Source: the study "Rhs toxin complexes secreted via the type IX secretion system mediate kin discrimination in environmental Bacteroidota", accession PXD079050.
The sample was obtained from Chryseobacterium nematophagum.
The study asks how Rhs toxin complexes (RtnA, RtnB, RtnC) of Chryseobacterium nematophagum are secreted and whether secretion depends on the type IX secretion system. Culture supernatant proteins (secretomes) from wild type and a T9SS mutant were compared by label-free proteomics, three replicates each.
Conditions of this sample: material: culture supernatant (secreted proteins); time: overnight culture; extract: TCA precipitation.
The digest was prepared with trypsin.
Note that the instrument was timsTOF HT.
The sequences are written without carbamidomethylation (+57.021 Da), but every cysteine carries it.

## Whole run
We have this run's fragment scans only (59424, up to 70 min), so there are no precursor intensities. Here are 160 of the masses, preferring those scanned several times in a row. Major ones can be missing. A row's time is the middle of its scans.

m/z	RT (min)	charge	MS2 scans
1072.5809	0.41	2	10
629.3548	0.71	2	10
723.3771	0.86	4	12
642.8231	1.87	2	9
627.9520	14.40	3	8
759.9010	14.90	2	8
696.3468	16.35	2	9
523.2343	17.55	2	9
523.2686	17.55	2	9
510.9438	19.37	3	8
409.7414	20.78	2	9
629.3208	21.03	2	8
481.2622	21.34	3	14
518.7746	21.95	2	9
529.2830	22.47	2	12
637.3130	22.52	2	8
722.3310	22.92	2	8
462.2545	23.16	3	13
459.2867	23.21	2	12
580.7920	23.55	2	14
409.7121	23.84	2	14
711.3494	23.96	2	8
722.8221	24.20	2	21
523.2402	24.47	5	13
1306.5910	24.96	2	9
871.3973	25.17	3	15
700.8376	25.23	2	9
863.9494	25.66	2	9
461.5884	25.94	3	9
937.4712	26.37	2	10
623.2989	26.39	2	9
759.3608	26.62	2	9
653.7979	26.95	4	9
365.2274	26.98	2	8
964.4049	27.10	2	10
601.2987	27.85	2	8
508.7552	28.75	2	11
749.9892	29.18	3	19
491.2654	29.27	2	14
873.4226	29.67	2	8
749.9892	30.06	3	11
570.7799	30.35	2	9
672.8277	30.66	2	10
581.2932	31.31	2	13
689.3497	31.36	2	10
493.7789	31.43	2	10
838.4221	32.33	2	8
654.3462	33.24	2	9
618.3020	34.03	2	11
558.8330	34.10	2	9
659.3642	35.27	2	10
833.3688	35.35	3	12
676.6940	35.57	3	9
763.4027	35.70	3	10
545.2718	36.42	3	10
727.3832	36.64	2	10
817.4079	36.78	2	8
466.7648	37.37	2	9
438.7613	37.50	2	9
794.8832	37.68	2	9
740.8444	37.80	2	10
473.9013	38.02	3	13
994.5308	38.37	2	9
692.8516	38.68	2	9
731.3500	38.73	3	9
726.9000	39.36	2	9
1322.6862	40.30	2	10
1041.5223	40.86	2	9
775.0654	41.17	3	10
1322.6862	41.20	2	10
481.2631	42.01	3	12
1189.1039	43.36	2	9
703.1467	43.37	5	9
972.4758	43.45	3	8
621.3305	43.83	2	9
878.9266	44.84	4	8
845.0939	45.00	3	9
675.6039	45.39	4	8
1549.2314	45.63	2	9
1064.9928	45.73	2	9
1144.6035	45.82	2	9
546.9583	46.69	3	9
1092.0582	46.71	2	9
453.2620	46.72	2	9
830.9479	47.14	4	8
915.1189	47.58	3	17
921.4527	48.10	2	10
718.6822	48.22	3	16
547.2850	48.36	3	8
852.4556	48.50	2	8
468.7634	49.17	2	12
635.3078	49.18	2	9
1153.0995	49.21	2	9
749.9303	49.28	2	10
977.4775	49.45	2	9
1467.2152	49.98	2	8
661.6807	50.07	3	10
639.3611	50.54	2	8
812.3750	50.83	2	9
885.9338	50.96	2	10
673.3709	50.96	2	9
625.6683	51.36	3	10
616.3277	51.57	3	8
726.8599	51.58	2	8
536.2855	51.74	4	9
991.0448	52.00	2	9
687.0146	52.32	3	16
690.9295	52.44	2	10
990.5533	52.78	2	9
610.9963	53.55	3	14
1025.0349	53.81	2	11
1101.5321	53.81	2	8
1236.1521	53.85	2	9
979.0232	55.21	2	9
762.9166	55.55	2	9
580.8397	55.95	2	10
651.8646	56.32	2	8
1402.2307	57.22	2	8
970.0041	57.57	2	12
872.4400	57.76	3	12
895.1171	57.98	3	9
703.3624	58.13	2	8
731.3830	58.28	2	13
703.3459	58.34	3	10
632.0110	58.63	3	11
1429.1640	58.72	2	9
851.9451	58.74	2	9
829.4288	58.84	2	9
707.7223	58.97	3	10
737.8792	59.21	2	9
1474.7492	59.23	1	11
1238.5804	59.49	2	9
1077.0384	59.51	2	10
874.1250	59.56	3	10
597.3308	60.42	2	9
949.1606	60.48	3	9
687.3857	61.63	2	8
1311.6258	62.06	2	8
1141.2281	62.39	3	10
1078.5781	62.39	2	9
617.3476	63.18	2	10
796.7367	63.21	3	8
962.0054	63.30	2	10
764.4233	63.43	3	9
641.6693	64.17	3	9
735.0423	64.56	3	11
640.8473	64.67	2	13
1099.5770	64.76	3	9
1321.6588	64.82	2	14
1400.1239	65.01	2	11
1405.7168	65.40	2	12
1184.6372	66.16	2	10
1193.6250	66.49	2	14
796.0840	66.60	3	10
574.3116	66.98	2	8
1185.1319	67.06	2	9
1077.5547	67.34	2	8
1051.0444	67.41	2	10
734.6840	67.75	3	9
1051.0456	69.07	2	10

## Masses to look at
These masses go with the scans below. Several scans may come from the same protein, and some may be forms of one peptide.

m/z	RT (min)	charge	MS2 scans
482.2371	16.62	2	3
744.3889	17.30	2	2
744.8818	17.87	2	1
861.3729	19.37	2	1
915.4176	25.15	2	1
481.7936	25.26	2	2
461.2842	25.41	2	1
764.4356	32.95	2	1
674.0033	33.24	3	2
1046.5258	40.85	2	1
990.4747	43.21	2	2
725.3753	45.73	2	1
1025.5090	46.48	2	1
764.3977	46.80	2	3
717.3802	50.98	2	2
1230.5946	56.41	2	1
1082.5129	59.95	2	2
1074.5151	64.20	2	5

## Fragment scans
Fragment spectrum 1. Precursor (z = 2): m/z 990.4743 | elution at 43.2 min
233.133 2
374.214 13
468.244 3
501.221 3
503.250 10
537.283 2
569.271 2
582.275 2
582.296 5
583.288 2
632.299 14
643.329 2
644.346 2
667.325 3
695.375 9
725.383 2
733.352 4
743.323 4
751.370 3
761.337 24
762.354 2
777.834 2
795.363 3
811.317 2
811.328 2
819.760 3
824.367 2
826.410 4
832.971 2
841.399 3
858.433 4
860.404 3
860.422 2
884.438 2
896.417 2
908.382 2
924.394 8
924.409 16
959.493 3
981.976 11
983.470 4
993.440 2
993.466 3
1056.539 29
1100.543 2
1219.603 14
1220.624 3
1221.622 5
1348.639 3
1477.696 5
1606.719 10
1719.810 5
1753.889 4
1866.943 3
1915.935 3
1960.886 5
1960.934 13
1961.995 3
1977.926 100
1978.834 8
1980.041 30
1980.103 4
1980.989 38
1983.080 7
Identified fragments:
468.244,y4+
582.296,y5+ +N
695.375,y6+ +L
858.433,y7+ +Y
959.493,y8+ +T
1056.539,y9+ +P
1219.603,y10+ +Y
1348.639,y11+ +E
1477.696,y12+ +E
1606.719,y13+ +E
1719.810,y14+ +L
860.404,y14++
374.214,b3+ +M[Oxidation]LL
503.250,b4+ +E
632.299,b5+ +E
761.337,b6+ +E
924.409,b7+ +Y
841.399,y7-NH3+
795.363,y13-NH3++
743.323,b6-H2O+
233.133,a2+
501.221,int LEEE
Peptide candidates:
1. M[Oxidation]LLEEEYPTYLNASYK, 99%
Source protein: Bifunctional purine biosynthesis protein PurH (purH, A0A3M7LAK7)

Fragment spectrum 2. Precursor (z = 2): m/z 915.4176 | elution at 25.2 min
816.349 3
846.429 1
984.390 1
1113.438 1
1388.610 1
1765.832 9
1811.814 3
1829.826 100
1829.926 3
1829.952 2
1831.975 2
Identified fragments:
984.390,y8+
1113.438,y9+ +E
1388.610,y11+ +FK
816.349,y13++ +NE
846.429,b7+
1829.826,prec+
Peptide candidates:
1. VVNEFKEEM[Oxidation]ACCAVK, 90%
Source protein: Bifunctional purine biosynthesis protein PurH (purH, A0A3M7LAK7)

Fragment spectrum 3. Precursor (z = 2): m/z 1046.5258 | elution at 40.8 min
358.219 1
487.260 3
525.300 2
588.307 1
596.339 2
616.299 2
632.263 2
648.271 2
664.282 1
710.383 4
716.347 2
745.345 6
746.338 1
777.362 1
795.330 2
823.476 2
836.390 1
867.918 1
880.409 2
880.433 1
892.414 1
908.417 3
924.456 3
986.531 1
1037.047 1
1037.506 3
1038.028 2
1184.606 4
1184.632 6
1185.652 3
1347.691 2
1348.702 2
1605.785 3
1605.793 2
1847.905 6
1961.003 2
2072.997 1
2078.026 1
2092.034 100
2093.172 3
Identified fragments:
525.300,y4+
596.339,y5+ +A
710.383,y6+ +N
823.476,y7+ +L
986.531,y8+ +Y
1184.632,y10+ +PT
1347.691,y11+ +Y
1605.785,y13+ +EE
867.918,y14++ +E
1847.905,y15+ +L
924.456,y15++
1961.003,y16+ +L
358.219,b3+ +MLL
487.260,b4+ +E
616.299,b5+ +E
745.345,b6+ +E
908.417,b7+ +Y
588.307,a5+
880.409,a7+
1037.506,prec-H2O++
2092.034,prec+
1348.702,y11+ iso1
Peptide candidates:
1. MLLEEEYPTYLNASYKK, 99%
Source protein: Bifunctional purine biosynthesis protein PurH (purH, A0A3M7LAK7)

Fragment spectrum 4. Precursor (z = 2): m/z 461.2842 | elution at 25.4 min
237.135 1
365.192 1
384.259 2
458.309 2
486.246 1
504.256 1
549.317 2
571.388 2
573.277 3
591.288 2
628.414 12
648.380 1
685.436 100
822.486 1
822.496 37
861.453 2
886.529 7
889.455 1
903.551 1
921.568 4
Identified fragments:
458.309,y4+
571.388,y5+ +L
628.414,y6+ +G
685.436,y7+ +G
822.496,y8+ +H
237.135,b2+ +VH
648.380,b7+
921.568,prec+
365.192,int HGGL
Peptide candidates:
1. VHGGLLAVR, 99%
Source protein: Bifunctional purine biosynthesis protein PurH (purH, A0A3M7LAK7)

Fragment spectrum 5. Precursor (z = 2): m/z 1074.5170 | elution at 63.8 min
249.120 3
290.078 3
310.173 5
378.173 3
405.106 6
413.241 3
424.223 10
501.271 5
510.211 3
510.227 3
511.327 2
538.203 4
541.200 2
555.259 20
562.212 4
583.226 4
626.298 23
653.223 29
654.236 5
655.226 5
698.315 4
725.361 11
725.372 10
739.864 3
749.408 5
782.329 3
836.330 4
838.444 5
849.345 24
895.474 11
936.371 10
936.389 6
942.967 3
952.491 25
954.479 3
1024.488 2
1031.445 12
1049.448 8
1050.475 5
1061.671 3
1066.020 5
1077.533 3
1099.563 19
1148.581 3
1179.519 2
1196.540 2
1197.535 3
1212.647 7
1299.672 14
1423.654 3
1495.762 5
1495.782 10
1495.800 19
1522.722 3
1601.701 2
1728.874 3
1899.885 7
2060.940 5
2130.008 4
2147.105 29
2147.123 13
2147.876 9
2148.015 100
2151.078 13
Identified fragments:
310.173,y2+ +YK
424.223,y3+ +N
555.259,y4+ +M
626.298,y5+ +A
725.361,y6+ +V
838.444,y7+ +I
895.474,y8+ +G
952.491,y9+ +G
1099.563,y10+ +F
1212.647,y11+ +I
1299.672,y12+ +S
1495.800,y14+ +PV
1899.885,y17+ +ECD
249.120,b2+ +TF
378.173,b3+ +E
538.203,b4+ +C
653.223,b5+ +D
849.345,b7+ +PV
936.371,b8+ +S
1049.448,b9+ +I
1196.540,b10+ +F
1423.654,b13+ +GGI
1522.722,b14+ +V
1031.445,b9-H2O+
2148.015,prec+
290.078,int EC
405.106,int ECD
Peptide candidates:
1. TFECDPVSIFGGIVAMNYK, 99%
Source protein: Bifunctional purine biosynthesis protein PurH (purH, A0A3M7LAK7)

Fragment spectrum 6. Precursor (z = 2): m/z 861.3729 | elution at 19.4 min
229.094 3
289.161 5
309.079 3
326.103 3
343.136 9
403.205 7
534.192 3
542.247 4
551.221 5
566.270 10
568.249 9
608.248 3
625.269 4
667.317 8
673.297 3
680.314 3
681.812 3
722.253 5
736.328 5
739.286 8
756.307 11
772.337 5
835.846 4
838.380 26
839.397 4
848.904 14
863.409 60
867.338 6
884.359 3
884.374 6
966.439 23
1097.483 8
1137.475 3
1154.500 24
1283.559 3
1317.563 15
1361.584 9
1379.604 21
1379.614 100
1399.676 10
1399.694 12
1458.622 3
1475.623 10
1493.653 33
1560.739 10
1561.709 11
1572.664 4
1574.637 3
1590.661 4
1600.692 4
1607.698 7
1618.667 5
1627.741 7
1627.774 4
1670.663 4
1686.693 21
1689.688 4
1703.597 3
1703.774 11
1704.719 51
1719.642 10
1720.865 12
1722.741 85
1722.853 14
Identified fragments:
289.161,y3+ +GGR
403.205,y4+ +N
566.270,y5+ +Y
667.317,y6+ +T
838.380,y8+ +GN
966.439,y9+ +Q
1097.483,y10+ +M
1154.500,y11+ +G
1379.614,y13+ +PQ
1493.653,y14+ +N
1607.698,y15+ +N
229.094,b2+ +NN
343.136,b3+ +N
568.249,b5+ +PQ
625.269,b6+ +G
756.307,b7+ +M
884.374,b8+ +Q
1137.475,y11-NH3+
1590.661,y15-NH3+
551.221,b5-NH3+
608.248,b6-NH3+
739.286,b7-NH3+
867.338,b8-NH3+
Peptide candidates:
1. NNNPQGMQGNTYNGGR, 99%
Source protein: Prolyl-tRNA synthetase (D1632_13565, A0A3M7LAS1)

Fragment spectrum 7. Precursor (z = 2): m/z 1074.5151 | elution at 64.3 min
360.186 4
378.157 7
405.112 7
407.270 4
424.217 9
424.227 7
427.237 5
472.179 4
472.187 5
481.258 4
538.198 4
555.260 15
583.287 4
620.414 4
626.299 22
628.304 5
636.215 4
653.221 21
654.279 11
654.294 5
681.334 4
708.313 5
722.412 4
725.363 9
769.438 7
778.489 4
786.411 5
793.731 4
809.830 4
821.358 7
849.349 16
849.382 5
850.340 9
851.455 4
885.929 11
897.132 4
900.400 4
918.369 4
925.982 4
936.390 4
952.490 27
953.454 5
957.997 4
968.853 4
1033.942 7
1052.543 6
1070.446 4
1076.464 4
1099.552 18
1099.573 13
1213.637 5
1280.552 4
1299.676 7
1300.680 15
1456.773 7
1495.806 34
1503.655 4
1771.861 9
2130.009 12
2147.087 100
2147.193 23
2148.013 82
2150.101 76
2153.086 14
Same precursor as scan 5. Shared peaks include scan 5's y3+, y4+, y5+, y6+, y9+, y10+, y12+ and y14+.
Identified fragments:
424.217,y3+ +NYK
555.260,y4+ +M
626.299,y5+ +A
725.363,y6+ +V
952.490,y9+ +GGI
1099.552,y10+ +F
1299.676,y12+ +SI
1495.806,y14+ +PV
885.929,y16++ +CD
538.198,b4+
653.221,b5+ +D
849.349,b7+ +PV
936.390,b8+ +S
918.369,b8-H2O+
2148.013,prec+
472.187,int CDPV
Peptide candidates:
1. TFECDPVSIFGGIVAMNYK, 99%
Source protein: Bifunctional purine biosynthesis protein PurH (purH, A0A3M7LAK7)

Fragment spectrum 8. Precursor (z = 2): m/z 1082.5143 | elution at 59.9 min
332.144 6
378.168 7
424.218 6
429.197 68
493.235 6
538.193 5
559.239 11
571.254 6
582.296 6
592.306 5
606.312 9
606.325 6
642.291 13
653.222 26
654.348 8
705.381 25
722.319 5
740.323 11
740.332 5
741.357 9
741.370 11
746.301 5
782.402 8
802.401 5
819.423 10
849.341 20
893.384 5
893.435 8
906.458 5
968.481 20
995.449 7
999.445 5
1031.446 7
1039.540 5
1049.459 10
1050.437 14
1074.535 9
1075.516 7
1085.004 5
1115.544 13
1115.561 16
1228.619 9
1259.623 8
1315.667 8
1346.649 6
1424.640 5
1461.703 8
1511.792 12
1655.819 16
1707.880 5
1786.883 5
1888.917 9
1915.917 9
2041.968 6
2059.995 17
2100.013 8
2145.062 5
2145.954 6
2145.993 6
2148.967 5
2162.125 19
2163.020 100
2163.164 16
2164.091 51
Against scan 5, the neutral mass is about 15.99 Da heavier. Shared peaks include scan 5's b3+, b4+, b5+, b7+, b9+ and y3+. Shifted by that mass: scan 5's y4+ to 571.254, y5+ to 642.291, y6+ to 741.357, y9+ to 968.481, y10+ to 1115.561.
Identified fragments:
424.218,y3+ +NYK
571.254,y4+ +M[Oxidation]
642.291,y5+ +A
741.357,y6+ +V
968.481,y9+ +GGI
1115.561,y10+ +F
1228.619,y11+ +I
1315.667,y12+ +S
1511.792,y14+ +PV
1915.917,y17+ +ECD
378.168,b3+ +TFE
538.193,b4+ +C
653.222,b5+ +D
849.341,b7+ +PV
1049.459,b9+ +SI
606.312,y11-NH3++
1031.446,b9-H2O+
Peptide candidates:
1. TFECDPVSIFGGIVAM[Oxidation]NYK, 99%
Source protein: Bifunctional purine biosynthesis protein PurH (purH, A0A3M7LAK7)
Another precursor seems to contribute: IYTDLVNSGYTGVQATYTAK [z=2] - y6+ 654.348, b6+ 705.381, y7+ 782.402, b7+ 819.423, b8+ 906.458, y10+ 1039.540, y12+ 1259.623, y13+ 1346.649, y18+ 1888.917

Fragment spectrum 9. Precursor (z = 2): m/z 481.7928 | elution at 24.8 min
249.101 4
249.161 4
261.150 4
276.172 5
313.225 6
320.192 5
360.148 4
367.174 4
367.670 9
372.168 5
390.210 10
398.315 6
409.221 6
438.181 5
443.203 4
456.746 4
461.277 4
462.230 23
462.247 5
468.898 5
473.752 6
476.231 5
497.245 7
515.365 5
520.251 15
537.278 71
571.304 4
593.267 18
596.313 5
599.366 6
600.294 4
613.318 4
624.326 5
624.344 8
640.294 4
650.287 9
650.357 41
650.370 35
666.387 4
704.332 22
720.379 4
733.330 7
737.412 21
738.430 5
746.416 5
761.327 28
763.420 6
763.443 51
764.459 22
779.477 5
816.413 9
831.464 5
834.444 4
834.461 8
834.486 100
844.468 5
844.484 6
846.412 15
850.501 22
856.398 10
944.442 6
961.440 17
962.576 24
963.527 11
Identified fragments:
390.210,y3+ +SQR
537.278,y4+ +F
650.357,y5+ +I
763.443,y6+ +L
834.486,y7+ +A
313.225,b3+ +KAL
520.251,y4-NH3+
746.416,y6-NH3+
962.576,prec+
461.277,int LIFS
Peptide candidates:
1. KALIFSQR, 99%
Source protein: Bifunctional purine biosynthesis protein PurH (purH, A0A3M7LAK7)

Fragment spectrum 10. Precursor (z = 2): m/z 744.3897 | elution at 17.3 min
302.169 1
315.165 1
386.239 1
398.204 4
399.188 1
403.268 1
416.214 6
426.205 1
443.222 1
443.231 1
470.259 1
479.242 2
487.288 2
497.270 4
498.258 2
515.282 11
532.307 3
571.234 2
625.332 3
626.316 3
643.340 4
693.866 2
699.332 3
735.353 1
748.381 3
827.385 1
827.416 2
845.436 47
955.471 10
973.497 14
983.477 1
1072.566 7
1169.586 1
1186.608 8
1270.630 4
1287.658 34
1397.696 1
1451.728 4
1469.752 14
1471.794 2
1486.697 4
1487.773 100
Identified fragments:
403.268,y3+ +QKK
532.307,y4+ +E
748.381,y6+ +SE
845.436,y7+ +P
973.497,y8+ +Q
1072.566,y9+ +V
1186.608,y10+ +N
1287.658,y11+ +T
693.866,y12++ +V
302.169,b3+ +TVT
416.214,b4+ +N
515.282,b5+ +V
643.340,b6+ +Q
386.239,y3-NH3+
1169.586,y10-NH3+
1270.630,y11-NH3+
398.204,b4-H2O+
399.188,b4-NH3+
497.270,b5-H2O+
498.258,b5-NH3+
625.332,b6-H2O+
626.316,b6-NH3+
487.288,a5+
1487.773,prec+
315.165,int VTN
443.222,int TNVQ
571.234,int PSEEQ
699.332,int PSEEQK
Peptide candidates:
1. TVTNVQPSEEQKK, 99%
Source protein: Bifunctional purine biosynthesis protein PurH (purH, A0A3M7LAK7)

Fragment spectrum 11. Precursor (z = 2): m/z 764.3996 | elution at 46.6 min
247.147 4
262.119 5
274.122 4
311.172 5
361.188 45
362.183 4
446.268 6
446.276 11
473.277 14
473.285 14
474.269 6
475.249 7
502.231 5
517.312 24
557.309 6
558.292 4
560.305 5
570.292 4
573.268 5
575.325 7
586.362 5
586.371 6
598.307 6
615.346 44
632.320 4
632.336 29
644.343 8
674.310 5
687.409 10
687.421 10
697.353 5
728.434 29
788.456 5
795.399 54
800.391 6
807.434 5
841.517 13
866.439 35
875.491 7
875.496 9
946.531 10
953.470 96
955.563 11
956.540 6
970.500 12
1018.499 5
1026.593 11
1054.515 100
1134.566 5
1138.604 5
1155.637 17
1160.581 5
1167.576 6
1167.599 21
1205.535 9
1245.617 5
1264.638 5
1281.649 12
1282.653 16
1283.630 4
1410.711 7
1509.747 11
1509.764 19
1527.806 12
Identified fragments:
446.276,y4+
517.312,y5+ +A
632.336,y6+ +D
795.399,y7+ +Y
866.439,y8+ +A
953.470,y9+ +S
1054.515,y10+ +T
1167.599,y11+ +L
1281.649,y12+ +N
247.147,b2+ +VF
361.188,b3+ +N
474.269,b4+ +L
575.325,b5+ +T
1264.638,y12-NH3+
632.320,y12-H2O++
1410.711,y13-H2O+
557.309,b5-H2O+
558.292,b5-NH3+
644.343,b6-H2O+
262.119,int FN
1282.653,y12+ iso1
Peptide candidates:
1. VFNLTSAYDAAISR, 99%
Source protein: Bifunctional purine biosynthesis protein PurH (purH, A0A3M7LAK7)

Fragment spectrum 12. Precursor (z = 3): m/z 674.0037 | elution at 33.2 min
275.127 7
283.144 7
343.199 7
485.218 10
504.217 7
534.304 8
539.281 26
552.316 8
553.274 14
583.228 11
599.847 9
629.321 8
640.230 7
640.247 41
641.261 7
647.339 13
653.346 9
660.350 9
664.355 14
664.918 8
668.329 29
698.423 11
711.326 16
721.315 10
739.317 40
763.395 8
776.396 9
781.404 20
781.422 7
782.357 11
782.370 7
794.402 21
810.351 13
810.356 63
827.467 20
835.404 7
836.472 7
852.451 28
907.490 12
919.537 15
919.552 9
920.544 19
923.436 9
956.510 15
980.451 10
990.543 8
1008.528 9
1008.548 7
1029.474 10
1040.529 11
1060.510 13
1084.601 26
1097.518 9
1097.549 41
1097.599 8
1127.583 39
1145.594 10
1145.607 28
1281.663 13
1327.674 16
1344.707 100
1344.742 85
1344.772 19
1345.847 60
Identified fragments:
539.281,y4+
668.329,y5+ +E
781.404,y6+ +L
852.451,y7+ +A
1040.529,y9+ +ST
1097.549,y10+ +G
1281.663,y12+ +AI
583.228,b5+
640.247,b6+ +G
739.317,b7+ +V
810.356,b8+ +A
923.436,b9+ +I
980.451,b10+ +G
763.395,y6-H2O+
835.404,y7-NH3+
721.315,b7-H2O+
711.326,a7+
782.357,a8+
485.218,int PCGVA
Peptide candidates:
1. HSTPCGVAIGSTALETYQK, 99%
Source protein: Bifunctional purine biosynthesis protein PurH (purH, A0A3M7LAK7)

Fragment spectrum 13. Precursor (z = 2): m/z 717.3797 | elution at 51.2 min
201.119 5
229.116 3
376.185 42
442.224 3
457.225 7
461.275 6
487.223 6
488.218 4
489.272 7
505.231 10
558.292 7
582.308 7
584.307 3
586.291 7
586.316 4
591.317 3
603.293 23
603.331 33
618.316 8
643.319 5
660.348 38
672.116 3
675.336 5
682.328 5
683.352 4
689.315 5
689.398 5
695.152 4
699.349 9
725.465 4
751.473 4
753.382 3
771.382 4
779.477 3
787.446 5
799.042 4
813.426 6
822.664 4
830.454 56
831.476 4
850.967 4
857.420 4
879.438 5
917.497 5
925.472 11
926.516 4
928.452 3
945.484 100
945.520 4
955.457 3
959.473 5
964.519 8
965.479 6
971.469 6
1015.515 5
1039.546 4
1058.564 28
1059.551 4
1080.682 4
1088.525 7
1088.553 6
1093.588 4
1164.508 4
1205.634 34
Identified fragments:
603.331,y5+
660.348,y6+ +G
830.454,y8+ +IG
945.484,y9+ +D
1058.564,y10+ +I
1205.634,y11+ +F
229.116,b2+ +VE
376.185,b3+ +F
489.272,b4+ +I
1015.515,b10+
643.319,y6-NH3+
699.349,y7-H2O+
928.452,y9-NH3+
586.291,b5-H2O+
813.426,b8-H2O+
461.275,a4+
505.231,int EFID
Peptide candidates:
1. VEFIDIGGPSMLR, 99%
Source protein: Bifunctional purine biosynthesis protein PurH (purH, A0A3M7LAK7)

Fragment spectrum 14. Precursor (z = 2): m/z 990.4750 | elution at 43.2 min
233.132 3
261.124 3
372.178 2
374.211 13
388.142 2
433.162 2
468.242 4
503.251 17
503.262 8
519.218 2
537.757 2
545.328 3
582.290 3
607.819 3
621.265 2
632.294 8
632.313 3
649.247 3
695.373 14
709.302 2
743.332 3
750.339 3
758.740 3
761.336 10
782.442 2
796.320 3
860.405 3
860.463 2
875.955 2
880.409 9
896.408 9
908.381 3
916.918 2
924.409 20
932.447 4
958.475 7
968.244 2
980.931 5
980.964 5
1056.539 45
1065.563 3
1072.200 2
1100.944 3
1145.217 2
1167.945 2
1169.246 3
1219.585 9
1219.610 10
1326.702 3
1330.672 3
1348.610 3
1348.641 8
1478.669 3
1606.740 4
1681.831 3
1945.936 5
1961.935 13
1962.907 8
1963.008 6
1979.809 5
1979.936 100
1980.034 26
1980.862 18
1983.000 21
Same precursor as scan 1 and at about the same time. Shared peaks include scan 1's y4+, y5+, y6+, y9+, y10+, y11+, y13+ and y14++.
Identified fragments:
468.242,y4+
582.290,y5+ +N
695.373,y6+ +L
1056.539,y9+ +PTY
1219.610,y10+ +Y
1348.641,y11+ +E
1606.740,y13+ +EE
860.405,y14++ +L
261.124,b2+ +M[Oxidation]L
374.211,b3+ +L
503.251,b4+ +E
632.294,b5+ +E
761.336,b6+ +E
924.409,b7+ +Y
743.332,b6-H2O+
233.132,a2+
896.408,a7+
958.475,prec-CH4SO++
1979.936,prec+
372.178,int LEE
Peptide candidates:
1. M[Oxidation]LLEEEYPTYLNASYK, 99%
Source protein: Bifunctional purine biosynthesis protein PurH (purH, A0A3M7LAK7)

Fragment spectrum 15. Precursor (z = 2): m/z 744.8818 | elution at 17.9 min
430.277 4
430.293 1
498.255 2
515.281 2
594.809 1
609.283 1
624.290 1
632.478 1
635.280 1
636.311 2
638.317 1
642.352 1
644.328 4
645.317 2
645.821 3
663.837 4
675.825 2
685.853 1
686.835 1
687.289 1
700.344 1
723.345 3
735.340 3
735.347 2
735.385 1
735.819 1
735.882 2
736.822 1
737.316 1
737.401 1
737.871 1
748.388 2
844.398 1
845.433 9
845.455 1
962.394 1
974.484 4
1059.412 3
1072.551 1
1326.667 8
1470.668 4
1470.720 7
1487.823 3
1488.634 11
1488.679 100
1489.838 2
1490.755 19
Compared with scan 10, the neutral mass is about 0.98 Da heavier. Recurring here: scan 10's b5+, y6+ and y7+. Moved by the same mass: scan 10's b6+ to 644.328, y8+ to 974.484.
Identified fragments:
748.388,y6+
845.433,y7+ +P
974.484,y8+ +Q[Deamidated]
515.281,b5+
644.328,b6+ +Q[Deamidated]
636.311,y11-NH3++
685.853,y12-NH3++
498.255,b5-NH3+
735.882,prec-H2O++
Peptide candidates:
1. TVTNVQ[Deamidated]PSEEQKK, 55%
Source protein: Bifunctional purine biosynthesis protein PurH (purH, A0A3M7LAK7), if the peptide is right

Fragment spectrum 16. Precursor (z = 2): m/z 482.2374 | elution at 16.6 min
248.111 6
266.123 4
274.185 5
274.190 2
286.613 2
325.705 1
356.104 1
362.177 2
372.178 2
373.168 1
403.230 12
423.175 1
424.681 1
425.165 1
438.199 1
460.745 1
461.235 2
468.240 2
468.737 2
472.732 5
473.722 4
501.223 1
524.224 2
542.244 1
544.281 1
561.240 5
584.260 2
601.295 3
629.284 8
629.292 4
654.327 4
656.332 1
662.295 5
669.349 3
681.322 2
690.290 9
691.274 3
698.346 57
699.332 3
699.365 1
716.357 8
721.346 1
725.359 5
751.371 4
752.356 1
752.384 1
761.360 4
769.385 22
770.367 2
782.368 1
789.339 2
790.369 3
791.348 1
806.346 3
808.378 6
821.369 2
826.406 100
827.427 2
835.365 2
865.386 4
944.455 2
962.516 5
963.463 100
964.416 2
Identified fragments: no assignments
Peptide candidates: no confident match

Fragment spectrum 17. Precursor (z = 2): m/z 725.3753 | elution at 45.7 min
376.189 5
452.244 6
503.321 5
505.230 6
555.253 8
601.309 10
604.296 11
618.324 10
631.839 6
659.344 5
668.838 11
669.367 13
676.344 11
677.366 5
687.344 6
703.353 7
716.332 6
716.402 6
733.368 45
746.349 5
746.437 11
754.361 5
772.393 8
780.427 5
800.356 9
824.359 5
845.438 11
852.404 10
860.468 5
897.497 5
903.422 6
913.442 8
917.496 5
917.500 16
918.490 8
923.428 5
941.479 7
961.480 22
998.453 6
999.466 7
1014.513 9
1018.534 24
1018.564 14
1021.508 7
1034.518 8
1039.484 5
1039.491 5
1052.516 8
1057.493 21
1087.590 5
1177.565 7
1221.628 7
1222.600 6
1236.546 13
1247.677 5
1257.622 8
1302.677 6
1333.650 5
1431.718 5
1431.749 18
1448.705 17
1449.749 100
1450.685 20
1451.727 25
Compared with scan 13, this peptide measures about 15.99 Da heavier. The peaks in common include scan 13's b3+. Shifted by that mass: scan 13's y6+ to 676.344, y9+ to 961.480, y11+ to 1221.628.
Identified fragments:
676.344,y6+
733.368,y7+ +G
961.480,y9+ +DI
1221.628,y11+ +FI
376.189,b3+ +VEF
604.296,b5+ +ID
601.309,y5-H2O+
669.367,y7-CH4SO+
716.332,y7-NH3+
1333.650,y12-NH3+
1257.622,b12-H2O+
1449.749,prec+
Peptide candidates:
1. VEFIDIGGPSM[Oxidation]LR, 99%
Source protein: Bifunctional purine biosynthesis protein PurH (purH, A0A3M7LAK7)

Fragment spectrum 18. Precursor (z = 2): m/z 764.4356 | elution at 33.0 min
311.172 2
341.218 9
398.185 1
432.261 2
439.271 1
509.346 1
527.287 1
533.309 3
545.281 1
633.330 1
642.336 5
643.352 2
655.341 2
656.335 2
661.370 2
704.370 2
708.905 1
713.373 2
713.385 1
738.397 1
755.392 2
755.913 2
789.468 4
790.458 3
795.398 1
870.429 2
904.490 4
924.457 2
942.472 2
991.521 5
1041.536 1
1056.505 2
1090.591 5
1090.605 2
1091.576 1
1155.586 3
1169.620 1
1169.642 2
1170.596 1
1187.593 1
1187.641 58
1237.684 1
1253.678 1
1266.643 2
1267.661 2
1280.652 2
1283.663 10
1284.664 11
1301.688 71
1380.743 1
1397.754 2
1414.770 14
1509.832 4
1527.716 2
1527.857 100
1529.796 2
Identified fragments:
432.261,y3+ +WVK
533.309,y4+ +T
661.370,y5+ +Q
789.468,y6+ +K
904.490,y7+ +D
991.521,y8+ +S
1090.591,y9+ +V
1187.641,y10+ +P
1301.688,y11+ +N
1414.770,y12+ +I
341.218,b3+ +IIN
643.352,y5-H2O+
1169.642,y10-H2O+
1284.664,y11-NH3+
642.336,y11-H2O++
1397.754,y12-NH3+
633.330,b11-NH3++
755.913,prec-NH3++
1527.857,prec+
311.172,int NPV
527.287,int PVSDK
655.341,int PVSDKQ
Peptide candidates:
1. IINPVSDKQTWVK, 99%
Source protein: Bifunctional purine biosynthesis protein PurH (purH, A0A3M7LAK7)

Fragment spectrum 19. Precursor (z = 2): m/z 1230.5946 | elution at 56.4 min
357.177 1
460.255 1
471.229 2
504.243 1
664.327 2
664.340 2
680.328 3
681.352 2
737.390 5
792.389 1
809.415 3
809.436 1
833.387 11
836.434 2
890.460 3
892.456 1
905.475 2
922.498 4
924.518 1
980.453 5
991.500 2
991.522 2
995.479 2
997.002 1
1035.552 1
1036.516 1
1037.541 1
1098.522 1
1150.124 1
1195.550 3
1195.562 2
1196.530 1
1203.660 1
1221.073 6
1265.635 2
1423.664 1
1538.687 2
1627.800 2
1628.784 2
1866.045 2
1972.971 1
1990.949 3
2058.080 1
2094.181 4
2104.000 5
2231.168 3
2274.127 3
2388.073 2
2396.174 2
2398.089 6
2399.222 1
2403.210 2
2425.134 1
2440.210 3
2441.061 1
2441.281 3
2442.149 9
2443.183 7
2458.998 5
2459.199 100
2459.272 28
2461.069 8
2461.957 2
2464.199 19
Identified fragments:
460.255,y4+
833.387,y7+ +PEM[Oxidation]
980.453,y8+ +F
1195.550,y10+ +TN
1423.664,y12+ +EV
1538.687,y13+ +D
995.479,y17++
2104.000,y18+ +N
2274.127,y20+ +GL
357.177,b4+
471.229,b5+ +N
681.352,b7+ +PI
809.415,b8+ +Q
922.498,b9+ +I
1037.541,b10+ +D
1265.635,b12+ +EV
1627.800,b15+ +TNF
1972.971,y17-NH3+
664.327,b7-NH3+
792.389,b8-NH3+
905.475,b9-NH3+
Peptide candidates:
1. DAGLNPIQIDEVTNFPEM[Oxidation]LDGR, 99%
Source protein: Bifunctional purine biosynthesis protein PurH (purH, A0A3M7LAK7)

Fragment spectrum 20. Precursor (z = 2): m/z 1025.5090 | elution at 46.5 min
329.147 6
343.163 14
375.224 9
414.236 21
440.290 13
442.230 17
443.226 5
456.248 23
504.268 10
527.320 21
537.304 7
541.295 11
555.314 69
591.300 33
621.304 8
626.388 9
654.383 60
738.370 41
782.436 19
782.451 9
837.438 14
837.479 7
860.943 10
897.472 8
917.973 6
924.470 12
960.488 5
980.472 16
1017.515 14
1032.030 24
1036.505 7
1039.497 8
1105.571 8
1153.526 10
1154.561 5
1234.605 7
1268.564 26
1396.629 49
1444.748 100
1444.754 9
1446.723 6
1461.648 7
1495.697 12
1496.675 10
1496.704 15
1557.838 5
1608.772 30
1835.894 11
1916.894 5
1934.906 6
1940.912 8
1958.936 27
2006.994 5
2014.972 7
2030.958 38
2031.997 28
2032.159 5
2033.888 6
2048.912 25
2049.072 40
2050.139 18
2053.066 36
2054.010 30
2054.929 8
Identified fragments:
375.224,y3+ +DIK
504.268,y4+ +E
591.300,y5+ +S
738.370,y6+ +F
837.438,y7+ +V
924.470,y8+ +S
1039.497,y9+ +D
1268.564,y11+ +DN
1396.629,y12+ +Q
1495.697,y13+ +V
1608.772,y14+ +L
1835.894,y17+ +GGI
329.147,b4+
442.230,b5+ +I
555.314,b6+ +L
654.383,b7+ +V
782.436,b8+ +Q
897.472,b9+ +D
537.304,b6-H2O+
414.236,a5+
527.320,a6+
626.388,a7+
343.163,int VQD
456.248,int LVQD
1496.704,y13+ iso1
Peptide candidates:
1. VDGGILVQDNDSVFSEDIK, 99%
Source protein: Bifunctional purine biosynthesis protein PurH (purH, A0A3M7LAK7)

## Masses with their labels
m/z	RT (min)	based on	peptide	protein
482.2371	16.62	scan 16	unassigned	-
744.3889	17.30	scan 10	TVTNVQPSEEQKK	purH
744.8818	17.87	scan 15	TVTNVQ[Deamidated]PSEEQKK (uncertain)	purH, if the peptide is right
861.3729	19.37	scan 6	NNNPQGMQGNTYNGGR	Prolyl-tRNA synthetase (A0A3M7LAS1)
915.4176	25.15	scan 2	VVNEFKEEM[Oxidation]ACCAVK	purH
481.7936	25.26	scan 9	KALIFSQR	purH
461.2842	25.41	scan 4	VHGGLLAVR	purH
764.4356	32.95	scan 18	IINPVSDKQTWVK	purH
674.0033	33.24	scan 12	HSTPCGVAIGSTALETYQK	purH
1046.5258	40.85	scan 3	MLLEEEYPTYLNASYKK	purH
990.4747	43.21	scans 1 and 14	M[Oxidation]LLEEEYPTYLNASYK	purH
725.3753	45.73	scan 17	VEFIDIGGPSM[Oxidation]LR	purH
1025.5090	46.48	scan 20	VDGGILVQDNDSVFSEDIK	purH
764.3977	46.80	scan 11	VFNLTSAYDAAISR	purH
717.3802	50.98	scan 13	VEFIDIGGPSMLR	purH
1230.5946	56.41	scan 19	DAGLNPIQIDEVTNFPEM[Oxidation]LDGR	purH
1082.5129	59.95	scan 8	TFECDPVSIFGGIVAM[Oxidation]NYK	purH
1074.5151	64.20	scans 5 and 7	TFECDPVSIFGGIVAMNYK	purH

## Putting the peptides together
- Scans 1, 2, 3, 4, 5, 7, 8, 9, 10, 11, 12, 13, 14, 17, 18, 19 and 20: 13 peptides of Bifunctional purine biosynthesis protein PurH (purH, A0A3M7LAK7). These scans cover residues 42-63, 71-79, 120-132, 175-205, 256-308 and 349-400 of its 505 residues. Scan 15 may belong here too.